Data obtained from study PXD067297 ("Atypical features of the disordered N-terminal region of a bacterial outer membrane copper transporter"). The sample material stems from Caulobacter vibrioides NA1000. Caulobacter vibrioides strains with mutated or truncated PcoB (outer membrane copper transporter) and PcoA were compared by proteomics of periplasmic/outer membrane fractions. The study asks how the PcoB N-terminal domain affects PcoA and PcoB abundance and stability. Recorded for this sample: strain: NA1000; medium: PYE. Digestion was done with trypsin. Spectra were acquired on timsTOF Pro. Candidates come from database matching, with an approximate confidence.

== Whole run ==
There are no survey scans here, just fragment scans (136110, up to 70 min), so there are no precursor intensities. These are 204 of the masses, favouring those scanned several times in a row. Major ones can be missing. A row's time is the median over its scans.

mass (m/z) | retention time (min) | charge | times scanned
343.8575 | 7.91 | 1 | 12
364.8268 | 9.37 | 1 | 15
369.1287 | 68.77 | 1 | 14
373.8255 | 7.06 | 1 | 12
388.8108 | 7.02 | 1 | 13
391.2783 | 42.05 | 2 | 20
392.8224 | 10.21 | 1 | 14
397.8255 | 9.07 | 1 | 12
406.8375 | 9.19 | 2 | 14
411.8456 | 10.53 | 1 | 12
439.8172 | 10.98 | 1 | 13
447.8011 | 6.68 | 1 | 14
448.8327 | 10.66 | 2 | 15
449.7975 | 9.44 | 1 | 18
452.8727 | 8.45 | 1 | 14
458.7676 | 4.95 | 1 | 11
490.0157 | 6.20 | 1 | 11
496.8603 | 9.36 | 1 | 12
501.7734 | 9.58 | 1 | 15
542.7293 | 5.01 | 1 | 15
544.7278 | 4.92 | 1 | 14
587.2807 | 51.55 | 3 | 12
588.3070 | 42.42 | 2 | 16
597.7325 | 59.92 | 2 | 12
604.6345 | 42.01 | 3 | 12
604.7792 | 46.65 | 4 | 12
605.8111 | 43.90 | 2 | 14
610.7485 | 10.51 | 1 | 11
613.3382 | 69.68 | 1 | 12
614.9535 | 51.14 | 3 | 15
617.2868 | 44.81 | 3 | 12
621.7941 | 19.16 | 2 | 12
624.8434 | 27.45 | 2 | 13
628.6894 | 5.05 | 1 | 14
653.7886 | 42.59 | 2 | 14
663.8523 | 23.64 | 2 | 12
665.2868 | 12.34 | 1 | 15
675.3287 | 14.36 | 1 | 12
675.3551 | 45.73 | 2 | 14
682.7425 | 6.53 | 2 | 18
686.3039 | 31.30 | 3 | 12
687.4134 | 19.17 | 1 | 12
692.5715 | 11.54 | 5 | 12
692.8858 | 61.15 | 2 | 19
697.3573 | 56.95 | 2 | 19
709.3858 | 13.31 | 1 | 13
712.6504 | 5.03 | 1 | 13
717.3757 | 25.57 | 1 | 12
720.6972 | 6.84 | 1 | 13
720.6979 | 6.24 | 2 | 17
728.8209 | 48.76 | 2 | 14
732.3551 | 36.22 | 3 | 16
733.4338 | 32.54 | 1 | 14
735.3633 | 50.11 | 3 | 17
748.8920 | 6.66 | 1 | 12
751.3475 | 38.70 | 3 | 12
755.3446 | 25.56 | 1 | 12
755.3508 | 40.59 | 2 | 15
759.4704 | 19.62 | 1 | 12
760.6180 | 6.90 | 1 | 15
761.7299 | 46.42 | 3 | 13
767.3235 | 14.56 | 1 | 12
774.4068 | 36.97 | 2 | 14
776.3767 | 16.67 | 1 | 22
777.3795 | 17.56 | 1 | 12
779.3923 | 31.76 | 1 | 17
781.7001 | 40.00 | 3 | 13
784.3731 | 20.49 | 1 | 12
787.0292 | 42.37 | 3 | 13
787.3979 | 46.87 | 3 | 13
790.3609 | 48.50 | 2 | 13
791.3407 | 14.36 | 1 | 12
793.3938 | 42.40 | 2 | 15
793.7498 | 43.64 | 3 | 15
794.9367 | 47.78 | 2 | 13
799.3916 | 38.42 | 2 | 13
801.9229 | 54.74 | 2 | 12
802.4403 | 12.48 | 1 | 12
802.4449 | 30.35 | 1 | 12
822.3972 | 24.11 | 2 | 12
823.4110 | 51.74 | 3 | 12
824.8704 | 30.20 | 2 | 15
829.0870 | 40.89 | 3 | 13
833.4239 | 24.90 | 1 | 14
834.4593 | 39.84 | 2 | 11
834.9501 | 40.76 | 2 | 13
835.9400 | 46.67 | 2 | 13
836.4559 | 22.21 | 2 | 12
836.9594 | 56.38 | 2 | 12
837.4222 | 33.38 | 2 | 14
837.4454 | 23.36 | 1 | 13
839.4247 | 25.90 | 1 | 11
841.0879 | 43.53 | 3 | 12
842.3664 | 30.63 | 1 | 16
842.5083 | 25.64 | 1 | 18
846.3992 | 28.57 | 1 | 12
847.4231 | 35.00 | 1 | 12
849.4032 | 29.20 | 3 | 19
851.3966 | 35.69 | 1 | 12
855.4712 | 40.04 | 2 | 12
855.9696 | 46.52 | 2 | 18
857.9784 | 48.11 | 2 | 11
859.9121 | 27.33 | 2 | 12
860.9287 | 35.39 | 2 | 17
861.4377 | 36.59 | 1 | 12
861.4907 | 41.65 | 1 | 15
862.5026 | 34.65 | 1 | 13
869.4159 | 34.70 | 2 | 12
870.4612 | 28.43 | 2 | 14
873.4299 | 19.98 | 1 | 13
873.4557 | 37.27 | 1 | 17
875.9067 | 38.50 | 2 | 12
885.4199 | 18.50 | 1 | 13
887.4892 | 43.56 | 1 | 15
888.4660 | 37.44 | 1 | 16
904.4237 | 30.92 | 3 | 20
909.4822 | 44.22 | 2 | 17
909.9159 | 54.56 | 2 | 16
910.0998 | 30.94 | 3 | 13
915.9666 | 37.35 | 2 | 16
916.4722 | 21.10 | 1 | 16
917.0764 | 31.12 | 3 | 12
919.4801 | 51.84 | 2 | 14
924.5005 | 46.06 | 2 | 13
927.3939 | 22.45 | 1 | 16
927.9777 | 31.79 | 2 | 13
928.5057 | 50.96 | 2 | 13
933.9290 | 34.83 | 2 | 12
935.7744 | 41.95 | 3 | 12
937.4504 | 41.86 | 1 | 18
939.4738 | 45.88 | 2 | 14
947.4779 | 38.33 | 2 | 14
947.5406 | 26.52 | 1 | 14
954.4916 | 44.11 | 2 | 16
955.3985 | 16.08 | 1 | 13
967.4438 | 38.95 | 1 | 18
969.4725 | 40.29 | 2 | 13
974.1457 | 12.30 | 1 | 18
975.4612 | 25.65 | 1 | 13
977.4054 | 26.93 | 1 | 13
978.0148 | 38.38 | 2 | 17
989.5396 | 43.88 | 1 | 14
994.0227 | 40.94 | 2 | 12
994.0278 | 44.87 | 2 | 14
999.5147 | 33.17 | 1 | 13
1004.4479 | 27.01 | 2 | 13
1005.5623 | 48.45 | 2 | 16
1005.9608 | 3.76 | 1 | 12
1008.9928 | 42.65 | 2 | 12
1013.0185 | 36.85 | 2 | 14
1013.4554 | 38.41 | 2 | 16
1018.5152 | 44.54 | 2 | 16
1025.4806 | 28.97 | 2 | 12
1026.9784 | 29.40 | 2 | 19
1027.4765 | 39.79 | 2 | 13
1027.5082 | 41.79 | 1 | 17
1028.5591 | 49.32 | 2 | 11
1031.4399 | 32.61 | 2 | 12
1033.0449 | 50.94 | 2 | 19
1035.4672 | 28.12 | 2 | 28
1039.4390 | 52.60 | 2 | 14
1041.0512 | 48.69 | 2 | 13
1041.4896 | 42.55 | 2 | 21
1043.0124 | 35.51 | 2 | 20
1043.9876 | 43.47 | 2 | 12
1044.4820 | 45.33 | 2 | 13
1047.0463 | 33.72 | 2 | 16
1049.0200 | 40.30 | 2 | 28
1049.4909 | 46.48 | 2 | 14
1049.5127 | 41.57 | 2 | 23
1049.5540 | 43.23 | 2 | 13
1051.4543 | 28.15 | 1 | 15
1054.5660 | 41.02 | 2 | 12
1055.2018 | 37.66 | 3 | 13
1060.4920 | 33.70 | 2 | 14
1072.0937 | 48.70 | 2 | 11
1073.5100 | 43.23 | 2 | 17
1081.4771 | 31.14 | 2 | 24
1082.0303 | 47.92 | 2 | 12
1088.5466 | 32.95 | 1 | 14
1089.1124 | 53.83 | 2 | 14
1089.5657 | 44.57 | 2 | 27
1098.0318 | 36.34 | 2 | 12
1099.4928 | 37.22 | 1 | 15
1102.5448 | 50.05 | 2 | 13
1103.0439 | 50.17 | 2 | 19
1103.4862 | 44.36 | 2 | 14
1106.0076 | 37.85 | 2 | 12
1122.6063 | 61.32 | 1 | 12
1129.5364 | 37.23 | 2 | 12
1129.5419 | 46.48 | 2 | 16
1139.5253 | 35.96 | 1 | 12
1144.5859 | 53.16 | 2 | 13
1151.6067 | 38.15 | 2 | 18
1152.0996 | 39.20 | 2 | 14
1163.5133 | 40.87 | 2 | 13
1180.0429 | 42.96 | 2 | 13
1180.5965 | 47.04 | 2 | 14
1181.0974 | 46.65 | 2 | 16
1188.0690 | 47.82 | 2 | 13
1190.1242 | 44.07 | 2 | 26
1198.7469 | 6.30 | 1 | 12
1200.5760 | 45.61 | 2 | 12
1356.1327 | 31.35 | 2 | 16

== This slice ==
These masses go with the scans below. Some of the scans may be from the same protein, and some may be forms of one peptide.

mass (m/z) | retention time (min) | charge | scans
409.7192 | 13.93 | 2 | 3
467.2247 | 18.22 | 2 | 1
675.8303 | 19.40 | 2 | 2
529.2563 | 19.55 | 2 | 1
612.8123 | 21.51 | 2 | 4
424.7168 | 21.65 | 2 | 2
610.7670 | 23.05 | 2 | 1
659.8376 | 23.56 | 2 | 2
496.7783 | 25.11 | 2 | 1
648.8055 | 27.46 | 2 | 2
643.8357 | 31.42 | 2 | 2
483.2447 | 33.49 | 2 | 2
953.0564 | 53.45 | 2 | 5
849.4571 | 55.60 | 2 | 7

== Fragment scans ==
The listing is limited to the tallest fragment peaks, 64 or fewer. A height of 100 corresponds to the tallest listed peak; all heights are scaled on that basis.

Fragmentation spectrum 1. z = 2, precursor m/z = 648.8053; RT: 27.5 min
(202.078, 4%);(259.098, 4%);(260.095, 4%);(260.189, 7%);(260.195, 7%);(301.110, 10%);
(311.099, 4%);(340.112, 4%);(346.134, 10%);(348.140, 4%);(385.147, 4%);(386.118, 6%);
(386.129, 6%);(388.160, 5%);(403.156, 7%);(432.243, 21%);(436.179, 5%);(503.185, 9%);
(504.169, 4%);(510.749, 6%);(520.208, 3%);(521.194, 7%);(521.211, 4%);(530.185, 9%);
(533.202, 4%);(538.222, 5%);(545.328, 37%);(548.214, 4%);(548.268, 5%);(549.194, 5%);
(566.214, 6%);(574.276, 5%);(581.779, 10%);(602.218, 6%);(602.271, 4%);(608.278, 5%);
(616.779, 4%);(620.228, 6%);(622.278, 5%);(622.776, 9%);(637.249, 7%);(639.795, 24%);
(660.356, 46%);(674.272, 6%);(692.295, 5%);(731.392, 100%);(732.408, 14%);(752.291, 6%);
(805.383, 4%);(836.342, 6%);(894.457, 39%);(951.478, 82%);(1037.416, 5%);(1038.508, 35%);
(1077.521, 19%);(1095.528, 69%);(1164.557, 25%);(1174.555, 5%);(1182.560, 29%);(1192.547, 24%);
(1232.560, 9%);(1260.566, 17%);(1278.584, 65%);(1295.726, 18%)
Peaks accounted for:
m/z 260.195: y2
m/z 432.243: y4
m/z 545.328: y5
m/z 660.356: y6
m/z 731.392: y7
m/z 894.457: y8
m/z 951.478: y9
m/z 1038.508: y10
m/z 1095.528: y11
m/z 548.268: y11++
m/z 1182.560: y12
m/z 346.134: b4
m/z 403.156: b5
m/z 566.214: b6
m/z 637.249: b7
m/z 752.291: b8
m/z 1037.416: b11
m/z 510.749: y10-H2O++
m/z 1077.521: y11-H2O
m/z 1164.557: y12-H2O
m/z 385.147: b5-H2O
m/z 386.129: b5-NH3
m/z 548.214: b6-H2O
m/z 549.194: b6-NH3
m/z 620.228: b7-NH3
m/z 538.222: a6
m/z 639.795: precursor-H2O++
Peptide: NSGSGYADLGDLK (very high)

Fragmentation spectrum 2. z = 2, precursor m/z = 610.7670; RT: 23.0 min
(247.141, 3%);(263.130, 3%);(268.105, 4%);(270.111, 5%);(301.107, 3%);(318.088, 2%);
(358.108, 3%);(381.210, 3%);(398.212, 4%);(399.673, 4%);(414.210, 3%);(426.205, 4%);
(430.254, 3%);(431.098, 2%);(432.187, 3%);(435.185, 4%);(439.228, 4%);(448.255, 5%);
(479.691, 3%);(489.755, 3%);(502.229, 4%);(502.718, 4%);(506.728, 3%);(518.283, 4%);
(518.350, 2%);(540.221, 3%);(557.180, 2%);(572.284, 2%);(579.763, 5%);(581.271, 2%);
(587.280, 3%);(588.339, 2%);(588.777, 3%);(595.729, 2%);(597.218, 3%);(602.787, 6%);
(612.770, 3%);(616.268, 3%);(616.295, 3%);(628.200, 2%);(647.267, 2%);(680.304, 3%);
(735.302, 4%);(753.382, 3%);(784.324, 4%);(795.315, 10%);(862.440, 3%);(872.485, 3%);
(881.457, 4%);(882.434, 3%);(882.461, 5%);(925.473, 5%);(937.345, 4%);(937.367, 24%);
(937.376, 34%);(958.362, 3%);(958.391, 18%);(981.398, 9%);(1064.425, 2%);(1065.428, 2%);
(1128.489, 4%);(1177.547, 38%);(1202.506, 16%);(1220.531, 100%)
Peaks accounted for: none made
Peptide: unassigned

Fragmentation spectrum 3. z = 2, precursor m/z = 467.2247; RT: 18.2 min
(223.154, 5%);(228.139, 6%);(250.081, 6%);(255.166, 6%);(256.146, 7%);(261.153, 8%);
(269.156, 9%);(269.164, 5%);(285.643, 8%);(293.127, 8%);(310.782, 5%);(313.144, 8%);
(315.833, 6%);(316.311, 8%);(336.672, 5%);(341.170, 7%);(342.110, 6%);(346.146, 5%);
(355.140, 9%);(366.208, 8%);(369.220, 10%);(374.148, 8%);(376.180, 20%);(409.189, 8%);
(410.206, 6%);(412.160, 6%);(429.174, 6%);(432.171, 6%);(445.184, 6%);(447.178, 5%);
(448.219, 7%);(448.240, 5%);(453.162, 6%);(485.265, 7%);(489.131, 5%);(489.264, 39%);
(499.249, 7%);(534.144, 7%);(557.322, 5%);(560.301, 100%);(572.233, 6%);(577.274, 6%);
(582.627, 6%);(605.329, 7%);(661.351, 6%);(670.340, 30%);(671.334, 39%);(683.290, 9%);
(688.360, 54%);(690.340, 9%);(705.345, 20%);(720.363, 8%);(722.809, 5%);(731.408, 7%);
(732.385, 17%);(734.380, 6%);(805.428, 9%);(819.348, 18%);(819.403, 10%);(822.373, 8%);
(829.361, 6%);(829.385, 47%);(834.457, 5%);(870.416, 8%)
Peaks accounted for:
m/z 261.153: y3
m/z 376.180: y4
m/z 489.264: y5
m/z 560.301: y6
m/z 688.360: y7
m/z 819.403: y8
m/z 410.206: y8++
m/z 374.148: b3
m/z 445.184: b4
m/z 670.340: y7-H2O
m/z 671.334: y7-NH3
Peptide: NMQALDGGK (very high)

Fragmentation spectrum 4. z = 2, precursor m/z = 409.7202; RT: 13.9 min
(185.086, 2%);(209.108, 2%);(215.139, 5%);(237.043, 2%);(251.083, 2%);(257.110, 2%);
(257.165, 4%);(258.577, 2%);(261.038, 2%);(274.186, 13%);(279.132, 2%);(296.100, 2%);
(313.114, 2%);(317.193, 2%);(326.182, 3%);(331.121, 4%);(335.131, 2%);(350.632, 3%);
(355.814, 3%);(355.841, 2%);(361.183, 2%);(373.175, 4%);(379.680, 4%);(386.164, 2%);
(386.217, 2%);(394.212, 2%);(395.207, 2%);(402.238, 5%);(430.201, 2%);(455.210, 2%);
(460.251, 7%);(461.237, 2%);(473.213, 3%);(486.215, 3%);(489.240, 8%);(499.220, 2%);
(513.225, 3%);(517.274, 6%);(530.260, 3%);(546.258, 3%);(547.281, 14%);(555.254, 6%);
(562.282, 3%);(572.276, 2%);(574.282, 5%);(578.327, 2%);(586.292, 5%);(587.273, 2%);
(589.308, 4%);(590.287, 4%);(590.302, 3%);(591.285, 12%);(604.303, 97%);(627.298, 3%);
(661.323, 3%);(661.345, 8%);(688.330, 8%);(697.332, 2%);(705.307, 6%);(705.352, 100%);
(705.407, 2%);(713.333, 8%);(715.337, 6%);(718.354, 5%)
Peaks accounted for:
m/z 274.186: y2
m/z 460.251: y4
m/z 547.281: y5
m/z 604.303: y6
m/z 705.352: y7
m/z 215.139: b2
m/z 530.260: y5-NH3
m/z 586.292: y6-H2O
m/z 587.273: y6-NH3
m/z 688.330: y7-NH3
Peptide: ITGSGEVR (very high)

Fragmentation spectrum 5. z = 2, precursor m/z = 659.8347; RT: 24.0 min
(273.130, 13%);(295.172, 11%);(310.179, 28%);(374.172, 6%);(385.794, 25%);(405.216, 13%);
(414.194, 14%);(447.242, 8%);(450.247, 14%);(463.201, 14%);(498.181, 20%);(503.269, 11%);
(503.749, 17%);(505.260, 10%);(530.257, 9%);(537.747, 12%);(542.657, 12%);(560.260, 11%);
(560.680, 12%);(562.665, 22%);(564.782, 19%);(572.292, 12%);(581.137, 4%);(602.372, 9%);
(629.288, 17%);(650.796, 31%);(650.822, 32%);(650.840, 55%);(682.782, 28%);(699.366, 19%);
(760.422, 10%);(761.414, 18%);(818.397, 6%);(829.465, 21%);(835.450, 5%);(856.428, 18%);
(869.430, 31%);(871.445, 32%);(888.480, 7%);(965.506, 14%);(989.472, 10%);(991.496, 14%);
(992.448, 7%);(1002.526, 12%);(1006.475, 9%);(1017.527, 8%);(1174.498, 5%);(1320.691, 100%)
Peaks accounted for:
m/z 310.179: y2
m/z 447.242: y3
m/z 869.430: y6
m/z 1006.475: y7
m/z 503.749: y7++
m/z 450.247: b4
m/z 505.260: b8++
m/z 989.472: y7-NH3
m/z 295.172: b3-H2O
m/z 991.496: b8-H2O
m/z 650.840: precursor-H2O++
m/z 560.260: int(HFFQ)
Peptide: QIAHFFQHYK (low)

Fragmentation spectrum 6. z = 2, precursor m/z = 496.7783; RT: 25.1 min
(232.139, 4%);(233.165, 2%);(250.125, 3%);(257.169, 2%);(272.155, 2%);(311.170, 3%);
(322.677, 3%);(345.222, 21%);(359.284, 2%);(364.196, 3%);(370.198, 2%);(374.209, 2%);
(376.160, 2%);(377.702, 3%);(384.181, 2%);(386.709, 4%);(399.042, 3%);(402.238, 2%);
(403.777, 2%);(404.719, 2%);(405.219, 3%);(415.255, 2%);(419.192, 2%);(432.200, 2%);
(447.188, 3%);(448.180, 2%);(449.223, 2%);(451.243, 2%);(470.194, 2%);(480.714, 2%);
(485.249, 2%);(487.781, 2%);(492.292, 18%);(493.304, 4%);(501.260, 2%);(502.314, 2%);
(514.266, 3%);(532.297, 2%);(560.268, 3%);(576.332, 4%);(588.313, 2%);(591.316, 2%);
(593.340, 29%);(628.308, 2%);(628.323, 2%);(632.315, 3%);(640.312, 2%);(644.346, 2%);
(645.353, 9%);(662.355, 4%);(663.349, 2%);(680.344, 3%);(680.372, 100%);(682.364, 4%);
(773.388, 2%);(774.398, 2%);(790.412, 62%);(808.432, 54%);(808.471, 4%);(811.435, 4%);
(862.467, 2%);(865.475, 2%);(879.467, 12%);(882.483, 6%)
Peaks accounted for:
m/z 232.139: y2
m/z 345.222: y3
m/z 492.292: y4
m/z 593.340: y5
m/z 680.372: y6
m/z 808.432: y7
m/z 404.719: y7++
m/z 879.467: y8
m/z 662.355: y6-H2O
m/z 663.349: y6-NH3
m/z 790.412: y7-H2O
Peptide: LAQSTFIGR (very high)

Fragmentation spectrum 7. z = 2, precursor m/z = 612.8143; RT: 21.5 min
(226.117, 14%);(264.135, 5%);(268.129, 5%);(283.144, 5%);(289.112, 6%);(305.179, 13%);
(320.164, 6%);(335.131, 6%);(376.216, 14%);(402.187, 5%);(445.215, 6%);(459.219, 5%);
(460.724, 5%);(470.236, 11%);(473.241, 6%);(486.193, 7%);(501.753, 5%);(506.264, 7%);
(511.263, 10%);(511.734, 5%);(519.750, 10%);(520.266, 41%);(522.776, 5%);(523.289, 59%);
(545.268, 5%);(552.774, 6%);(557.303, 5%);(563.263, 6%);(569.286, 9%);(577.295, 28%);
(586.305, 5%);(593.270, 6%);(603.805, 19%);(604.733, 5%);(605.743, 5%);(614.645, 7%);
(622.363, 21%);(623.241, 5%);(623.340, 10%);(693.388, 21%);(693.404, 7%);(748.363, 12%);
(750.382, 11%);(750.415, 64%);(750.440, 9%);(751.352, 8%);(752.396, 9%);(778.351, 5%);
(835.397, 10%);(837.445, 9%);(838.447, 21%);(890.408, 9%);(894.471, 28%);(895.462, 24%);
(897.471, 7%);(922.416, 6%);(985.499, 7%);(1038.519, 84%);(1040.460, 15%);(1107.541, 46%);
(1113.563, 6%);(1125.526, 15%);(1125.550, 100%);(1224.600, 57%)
Peaks accounted for:
m/z 305.179: y3
m/z 376.216: y4
m/z 523.289: y5
m/z 622.363: y6
m/z 693.388: y7
m/z 750.415: y8
m/z 837.445: y9
m/z 894.471: y10
m/z 1038.519: y12
m/z 1125.550: y13
m/z 506.264: y5-NH3
m/z 1107.541: y13-H2O
m/z 226.117: b3-H2O
m/z 603.805: precursor-H2O++
m/z 289.112: int(SGSG)
Peptide: VSGSGSGAVFATGK (very high)

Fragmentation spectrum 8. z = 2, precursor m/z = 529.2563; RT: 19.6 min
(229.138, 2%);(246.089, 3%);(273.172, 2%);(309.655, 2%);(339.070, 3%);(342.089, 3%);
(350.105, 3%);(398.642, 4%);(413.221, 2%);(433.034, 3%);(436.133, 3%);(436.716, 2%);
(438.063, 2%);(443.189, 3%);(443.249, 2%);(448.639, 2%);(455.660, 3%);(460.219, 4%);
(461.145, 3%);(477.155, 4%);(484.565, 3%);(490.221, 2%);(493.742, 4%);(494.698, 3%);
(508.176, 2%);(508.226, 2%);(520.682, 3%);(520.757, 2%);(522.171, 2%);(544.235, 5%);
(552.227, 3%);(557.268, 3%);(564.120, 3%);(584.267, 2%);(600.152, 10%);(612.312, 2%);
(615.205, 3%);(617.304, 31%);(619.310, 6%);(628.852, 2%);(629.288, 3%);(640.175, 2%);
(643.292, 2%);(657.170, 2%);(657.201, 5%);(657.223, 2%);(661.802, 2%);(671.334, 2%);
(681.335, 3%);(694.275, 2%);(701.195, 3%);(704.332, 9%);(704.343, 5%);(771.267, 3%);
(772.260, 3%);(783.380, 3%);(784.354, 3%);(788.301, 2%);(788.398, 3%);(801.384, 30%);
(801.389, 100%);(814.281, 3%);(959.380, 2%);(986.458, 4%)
Peaks accounted for:
m/z 617.304: y5
m/z 704.343: y6
m/z 801.389: y7
m/z 436.716: y8++
m/z 986.458: y10
m/z 493.742: y10++
m/z 783.380: y7-H2O
m/z 784.354: y7-NH3
Peptide: AGGAPSPMVDR (very high)

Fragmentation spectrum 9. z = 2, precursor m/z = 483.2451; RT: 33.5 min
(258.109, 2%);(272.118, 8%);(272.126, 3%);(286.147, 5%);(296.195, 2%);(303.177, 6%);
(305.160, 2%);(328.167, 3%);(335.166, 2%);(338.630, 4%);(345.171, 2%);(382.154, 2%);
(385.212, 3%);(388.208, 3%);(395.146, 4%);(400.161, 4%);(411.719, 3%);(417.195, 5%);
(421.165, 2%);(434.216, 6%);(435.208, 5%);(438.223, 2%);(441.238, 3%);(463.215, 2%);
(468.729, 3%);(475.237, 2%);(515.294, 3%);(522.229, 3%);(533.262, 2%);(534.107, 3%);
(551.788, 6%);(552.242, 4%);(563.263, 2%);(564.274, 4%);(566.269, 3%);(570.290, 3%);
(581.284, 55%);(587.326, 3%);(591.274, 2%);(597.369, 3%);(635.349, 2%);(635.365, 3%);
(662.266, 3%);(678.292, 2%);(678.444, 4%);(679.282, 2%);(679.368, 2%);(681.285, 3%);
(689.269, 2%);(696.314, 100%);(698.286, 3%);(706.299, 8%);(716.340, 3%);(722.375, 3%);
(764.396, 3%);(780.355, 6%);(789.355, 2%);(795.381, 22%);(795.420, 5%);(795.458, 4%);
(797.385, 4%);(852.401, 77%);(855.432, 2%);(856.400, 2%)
Peaks accounted for:
m/z 303.177: y2
m/z 434.216: y3
m/z 581.284: y4
m/z 696.314: y5
m/z 795.381: y6
m/z 852.401: y7
m/z 385.212: b4
m/z 417.195: y3-NH3
m/z 679.282: y5-NH3
m/z 272.126: int(GVD)
Peptide: LGVDFMQR (very high)

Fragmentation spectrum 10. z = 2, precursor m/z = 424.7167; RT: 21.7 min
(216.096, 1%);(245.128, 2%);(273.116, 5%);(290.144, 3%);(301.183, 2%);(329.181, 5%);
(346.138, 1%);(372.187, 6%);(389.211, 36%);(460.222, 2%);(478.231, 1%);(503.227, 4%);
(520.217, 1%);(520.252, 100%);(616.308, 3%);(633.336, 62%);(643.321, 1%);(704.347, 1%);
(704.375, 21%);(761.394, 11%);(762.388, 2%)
Peaks accounted for:
m/z 290.144: y2
m/z 389.211: y3
m/z 520.252: y4
m/z 633.336: y5
m/z 704.375: y6
m/z 761.394: y7
m/z 216.096: b3
m/z 329.181: b4
m/z 460.222: b5
m/z 273.116: y2-NH3
m/z 372.187: y3-NH3
m/z 503.227: y4-NH3
m/z 616.308: y5-NH3
m/z 301.183: a4
m/z 245.128: int(LM)
Peptide: SGALMVDR (very high)

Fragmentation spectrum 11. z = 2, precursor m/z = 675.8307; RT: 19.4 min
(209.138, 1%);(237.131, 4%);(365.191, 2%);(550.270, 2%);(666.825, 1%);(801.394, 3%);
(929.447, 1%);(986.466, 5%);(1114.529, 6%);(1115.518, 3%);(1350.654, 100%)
Peaks accounted for:
m/z 801.394: y7
m/z 929.447: y9
m/z 986.466: y10
m/z 1114.529: y12
m/z 237.131: b2
m/z 365.191: b4
m/z 550.270: b7
m/z 209.138: a2
m/z 666.825: precursor-H2O++
m/z 1350.654: precursor
Peptide: HVGAGGAPSPMVDR (high)

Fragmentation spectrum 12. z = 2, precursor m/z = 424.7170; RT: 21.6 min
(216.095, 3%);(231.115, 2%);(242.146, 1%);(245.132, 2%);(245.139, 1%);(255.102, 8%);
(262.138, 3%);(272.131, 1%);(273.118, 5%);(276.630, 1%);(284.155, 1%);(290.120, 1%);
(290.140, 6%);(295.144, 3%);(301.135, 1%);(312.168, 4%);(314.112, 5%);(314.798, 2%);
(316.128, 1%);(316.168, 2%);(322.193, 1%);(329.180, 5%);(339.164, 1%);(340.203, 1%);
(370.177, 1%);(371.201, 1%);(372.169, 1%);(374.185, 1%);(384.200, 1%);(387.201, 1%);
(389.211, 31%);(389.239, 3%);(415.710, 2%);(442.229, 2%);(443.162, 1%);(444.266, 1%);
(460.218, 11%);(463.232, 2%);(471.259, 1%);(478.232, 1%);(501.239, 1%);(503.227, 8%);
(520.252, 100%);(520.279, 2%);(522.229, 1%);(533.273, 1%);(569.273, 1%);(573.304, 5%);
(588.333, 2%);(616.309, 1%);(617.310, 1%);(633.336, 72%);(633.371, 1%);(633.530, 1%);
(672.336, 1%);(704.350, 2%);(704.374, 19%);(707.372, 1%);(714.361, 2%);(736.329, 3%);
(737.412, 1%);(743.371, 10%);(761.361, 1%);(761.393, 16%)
The same precursor as scan 10 and at about the same time. Recurring here: scan 10's b4, b5, y2, y3, y4, y5, y6 and y7.
Peaks accounted for:
m/z 290.140: y2
m/z 389.211: y3
m/z 520.252: y4
m/z 633.336: y5
m/z 704.374: y6
m/z 761.393: y7
m/z 216.095: b3
m/z 329.180: b4
m/z 460.218: b5
m/z 272.131: y2-H2O
m/z 273.118: y2-NH3
m/z 371.201: y3-H2O
m/z 503.227: y4-NH3
m/z 616.309: y5-NH3
m/z 743.371: y7-H2O
m/z 415.710: precursor-H2O++
m/z 231.115: int(MV)
m/z 245.132: int(LM)
m/z 316.168: int(ALM)
Peptide: SGALMVDR (very high)

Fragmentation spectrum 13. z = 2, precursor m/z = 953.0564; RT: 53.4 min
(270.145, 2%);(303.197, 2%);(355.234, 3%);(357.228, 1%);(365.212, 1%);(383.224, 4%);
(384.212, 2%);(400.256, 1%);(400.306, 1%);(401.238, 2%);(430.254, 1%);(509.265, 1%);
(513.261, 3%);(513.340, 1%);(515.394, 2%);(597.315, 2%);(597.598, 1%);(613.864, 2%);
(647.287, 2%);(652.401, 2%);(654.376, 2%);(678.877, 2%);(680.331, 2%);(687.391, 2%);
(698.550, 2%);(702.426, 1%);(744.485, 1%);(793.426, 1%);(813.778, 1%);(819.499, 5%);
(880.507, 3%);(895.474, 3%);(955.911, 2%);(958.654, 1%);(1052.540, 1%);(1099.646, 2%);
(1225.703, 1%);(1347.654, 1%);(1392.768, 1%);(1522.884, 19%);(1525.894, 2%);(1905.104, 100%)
Peaks accounted for:
m/z 400.256: y4
m/z 513.340: y5
m/z 687.391: y7
m/z 1225.703: y12
m/z 1522.884: y15
m/z 270.145: b3
m/z 383.224: b4
m/z 895.474: b9
m/z 1392.768: b14
m/z 654.376: y13-NH3++
m/z 365.212: b4-H2O
m/z 355.234: a4
m/z 1905.104: precursor
Peptide: TPALPTVQSPLLSSLPGVK (high)

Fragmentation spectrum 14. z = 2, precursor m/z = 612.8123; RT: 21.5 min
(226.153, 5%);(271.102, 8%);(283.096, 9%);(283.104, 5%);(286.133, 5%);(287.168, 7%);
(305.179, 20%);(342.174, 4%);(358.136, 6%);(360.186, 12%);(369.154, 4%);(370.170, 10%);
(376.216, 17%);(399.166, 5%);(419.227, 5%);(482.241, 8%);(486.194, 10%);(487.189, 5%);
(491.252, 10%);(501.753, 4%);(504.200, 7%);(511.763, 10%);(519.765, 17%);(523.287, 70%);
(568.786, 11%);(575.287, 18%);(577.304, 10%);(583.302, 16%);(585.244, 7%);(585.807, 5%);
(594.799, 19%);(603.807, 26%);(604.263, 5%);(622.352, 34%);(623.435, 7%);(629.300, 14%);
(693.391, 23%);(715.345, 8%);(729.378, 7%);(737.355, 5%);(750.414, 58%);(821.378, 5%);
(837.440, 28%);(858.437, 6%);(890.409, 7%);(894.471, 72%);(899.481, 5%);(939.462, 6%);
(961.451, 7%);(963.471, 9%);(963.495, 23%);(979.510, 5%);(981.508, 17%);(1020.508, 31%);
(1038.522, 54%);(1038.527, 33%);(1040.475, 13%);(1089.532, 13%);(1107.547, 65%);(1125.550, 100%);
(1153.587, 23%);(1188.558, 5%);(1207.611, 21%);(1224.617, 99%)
Same precursor as scan 7 and at about the same time. Shared peaks include that scan's y5, y6, y7, y8, y9, y10, y12 and y13.
Peaks accounted for:
m/z 305.179: y3
m/z 376.216: y4
m/z 523.287: y5
m/z 622.352: y6
m/z 693.391: y7
m/z 750.414: y8
m/z 837.440: y9
m/z 419.227: y9++
m/z 894.471: y10
m/z 981.508: y11
m/z 491.252: y11++
m/z 1038.522: y12
m/z 519.765: y12++
m/z 1125.550: y13
m/z 287.168: y3-H2O
m/z 963.495: y11-H2O
m/z 482.241: y11-H2O++
m/z 1020.508: y12-H2O
m/z 1107.547: y13-H2O
m/z 370.170: b5-H2O
m/z 603.807: precursor-H2O++
m/z 1224.617: precursor
Peptide: VSGSGSGAVFATGK (very high)

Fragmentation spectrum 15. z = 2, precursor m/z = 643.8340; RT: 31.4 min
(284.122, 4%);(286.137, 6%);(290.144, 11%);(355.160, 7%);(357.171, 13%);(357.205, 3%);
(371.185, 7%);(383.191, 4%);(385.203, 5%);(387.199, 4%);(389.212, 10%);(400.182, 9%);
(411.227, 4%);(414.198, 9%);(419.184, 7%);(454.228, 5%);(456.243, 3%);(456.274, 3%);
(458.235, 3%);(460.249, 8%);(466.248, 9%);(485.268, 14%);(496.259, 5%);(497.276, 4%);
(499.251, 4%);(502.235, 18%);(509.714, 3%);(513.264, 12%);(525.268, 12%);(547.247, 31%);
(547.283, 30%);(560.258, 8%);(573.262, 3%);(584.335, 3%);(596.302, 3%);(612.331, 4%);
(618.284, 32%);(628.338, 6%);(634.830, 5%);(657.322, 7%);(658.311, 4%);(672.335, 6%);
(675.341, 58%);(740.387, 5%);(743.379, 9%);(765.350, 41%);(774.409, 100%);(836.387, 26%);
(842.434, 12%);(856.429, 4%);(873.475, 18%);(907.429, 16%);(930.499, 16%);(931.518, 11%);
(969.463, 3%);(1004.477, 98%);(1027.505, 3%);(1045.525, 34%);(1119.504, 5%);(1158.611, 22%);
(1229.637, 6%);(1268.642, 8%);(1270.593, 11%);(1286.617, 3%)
Peaks accounted for:
m/z 290.144: y2
m/z 389.212: y3
m/z 460.249: y4
m/z 547.283: y5
m/z 675.341: y6
m/z 774.409: y7
m/z 873.475: y8
m/z 930.499: y9
m/z 1045.525: y10
m/z 1158.611: y11
m/z 1229.637: y12
m/z 357.171: b4
m/z 414.198: b5
m/z 513.264: b6
m/z 612.331: b7
m/z 740.387: b8
m/z 657.322: y6-H2O
m/z 658.311: y6-NH3
m/z 1027.505: y10-H2O
m/z 485.268: a6
m/z 584.335: a7
m/z 634.830: precursor-H2O++
m/z 286.137: int(LDG)
m/z 385.203: int(LDGV)
Peptide: GALDGVVQSAVDR (very high)

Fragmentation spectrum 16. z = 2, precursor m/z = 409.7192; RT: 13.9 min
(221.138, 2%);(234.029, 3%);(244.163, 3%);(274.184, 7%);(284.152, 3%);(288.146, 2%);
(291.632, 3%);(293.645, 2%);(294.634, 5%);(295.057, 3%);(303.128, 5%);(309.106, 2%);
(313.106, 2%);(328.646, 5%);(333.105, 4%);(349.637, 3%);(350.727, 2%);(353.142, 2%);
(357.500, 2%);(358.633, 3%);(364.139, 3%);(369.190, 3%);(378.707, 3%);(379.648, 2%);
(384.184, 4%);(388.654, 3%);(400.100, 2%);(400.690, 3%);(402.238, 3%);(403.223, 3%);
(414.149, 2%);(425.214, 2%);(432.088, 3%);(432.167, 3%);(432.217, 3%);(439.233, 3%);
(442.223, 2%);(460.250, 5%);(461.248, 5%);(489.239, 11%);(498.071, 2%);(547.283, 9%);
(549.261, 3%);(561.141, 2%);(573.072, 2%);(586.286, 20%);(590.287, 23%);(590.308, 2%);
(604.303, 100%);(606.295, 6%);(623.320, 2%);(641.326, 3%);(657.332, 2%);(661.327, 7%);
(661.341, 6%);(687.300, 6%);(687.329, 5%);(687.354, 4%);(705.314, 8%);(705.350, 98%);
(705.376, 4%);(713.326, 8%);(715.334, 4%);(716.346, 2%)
The same precursor as scan 4 and at about the same time. Recurring here: that scan's y2, y4, y5, y6 and y7.
Peaks accounted for:
m/z 274.184: y2
m/z 403.223: y3
m/z 460.250: y4
m/z 547.283: y5
m/z 604.303: y6
m/z 705.350: y7
m/z 586.286: y6-H2O
m/z 244.163: a3
m/z 303.128: int(TGSG)
Peptide: ITGSGEVR (very high)

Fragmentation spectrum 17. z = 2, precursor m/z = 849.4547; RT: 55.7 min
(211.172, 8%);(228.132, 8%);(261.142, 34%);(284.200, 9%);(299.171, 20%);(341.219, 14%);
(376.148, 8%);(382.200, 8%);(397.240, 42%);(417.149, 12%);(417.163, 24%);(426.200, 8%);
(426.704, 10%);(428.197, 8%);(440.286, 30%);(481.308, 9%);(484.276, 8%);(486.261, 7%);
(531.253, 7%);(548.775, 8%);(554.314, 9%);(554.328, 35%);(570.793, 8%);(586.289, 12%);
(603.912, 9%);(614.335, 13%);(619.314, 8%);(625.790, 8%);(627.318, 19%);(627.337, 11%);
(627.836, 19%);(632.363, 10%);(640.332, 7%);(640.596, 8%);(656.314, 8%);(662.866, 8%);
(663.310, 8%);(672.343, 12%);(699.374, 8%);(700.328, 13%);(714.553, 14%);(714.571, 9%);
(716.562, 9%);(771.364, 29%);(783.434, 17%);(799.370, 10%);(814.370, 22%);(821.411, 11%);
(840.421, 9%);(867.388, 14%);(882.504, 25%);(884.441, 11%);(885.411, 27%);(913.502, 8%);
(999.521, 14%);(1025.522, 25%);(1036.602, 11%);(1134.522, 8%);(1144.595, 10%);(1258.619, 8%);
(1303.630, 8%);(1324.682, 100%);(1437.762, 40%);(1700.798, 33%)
Peaks accounted for:
m/z 261.142: y2
m/z 1144.595: y10
m/z 1258.619: y11
m/z 284.200: b3
m/z 341.219: b4
m/z 440.286: b5
m/z 554.328: b6
m/z 1324.682: b13
m/z 1437.762: b14
m/z 228.132: int(AVG)
m/z 299.171: int(LNA)
m/z 376.148: int(PYD)
m/z 586.289: int(PPYDL)
m/z 700.328: int(PPYDLN)
Peptide: IAVGVNPPYDLNAIIE (moderate)

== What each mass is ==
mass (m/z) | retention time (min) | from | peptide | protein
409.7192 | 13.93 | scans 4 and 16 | ITGSGEVR | Pectin lyase-related protein (A0A0H3CDA9)
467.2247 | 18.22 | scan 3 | NMQALDGGK | Zinc metalloprotease (A0A0H3C6T5)
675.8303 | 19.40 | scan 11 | HVGAGGAPSPMVDR | Pectin lyase-related protein (A0A0H3CDA9)
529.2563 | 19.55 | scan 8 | AGGAPSPMVDR | Pectin lyase-related protein (A0A0H3CDA9)
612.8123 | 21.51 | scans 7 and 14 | VSGSGSGAVFATGK | Pectin lyase-related protein (A0A0H3CDA9)
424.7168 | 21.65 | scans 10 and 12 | SGALMVDR | ppa
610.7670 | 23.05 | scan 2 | not assigned | -
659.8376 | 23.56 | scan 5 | QIAHFFQHYK (uncertain) | ppa, if the peptide is right
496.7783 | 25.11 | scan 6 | LAQSTFIGR | stpB
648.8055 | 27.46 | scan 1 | NSGSGYADLGDLK | Pectin lyase-related protein (A0A0H3CDA9)
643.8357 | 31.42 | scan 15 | GALDGVVQSAVDR | Purine nucleoside phosphorylase (A0A0H3C4W1)
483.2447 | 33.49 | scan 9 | LGVDFMQR | Zinc metalloprotease (A0A0H3C6T5)
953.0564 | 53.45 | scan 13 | TPALPTVQSPLLSSLPGVK | Purine nucleoside phosphorylase (A0A0H3C4W1)
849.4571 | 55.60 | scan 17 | IAVGVNPPYDLNAIIE (uncertain) | ppa, if the peptide is right

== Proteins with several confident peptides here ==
- Scans 1, 4, 7, 8, 11, 14 and 16: 5 peptides of Pectin lyase-related protein (CCNA_03521, A0A0H3CDA9). These scans cover residues 69-82, 211-223, 231-244 and 268-275 of its 278 residues.
- Scans 3 and 9: 2 peptides of Zinc metalloprotease (CCNA_00921, A0A0H3C6T5). These scans cover residues 194-201 and 215-223 of its 251 residues.
- Scans 13 and 15: 2 peptides of Purine nucleoside phosphorylase (CCNA_00523, A0A0H3C4W1). These scans cover residues 3-21 and 136-148 of its 261 residues.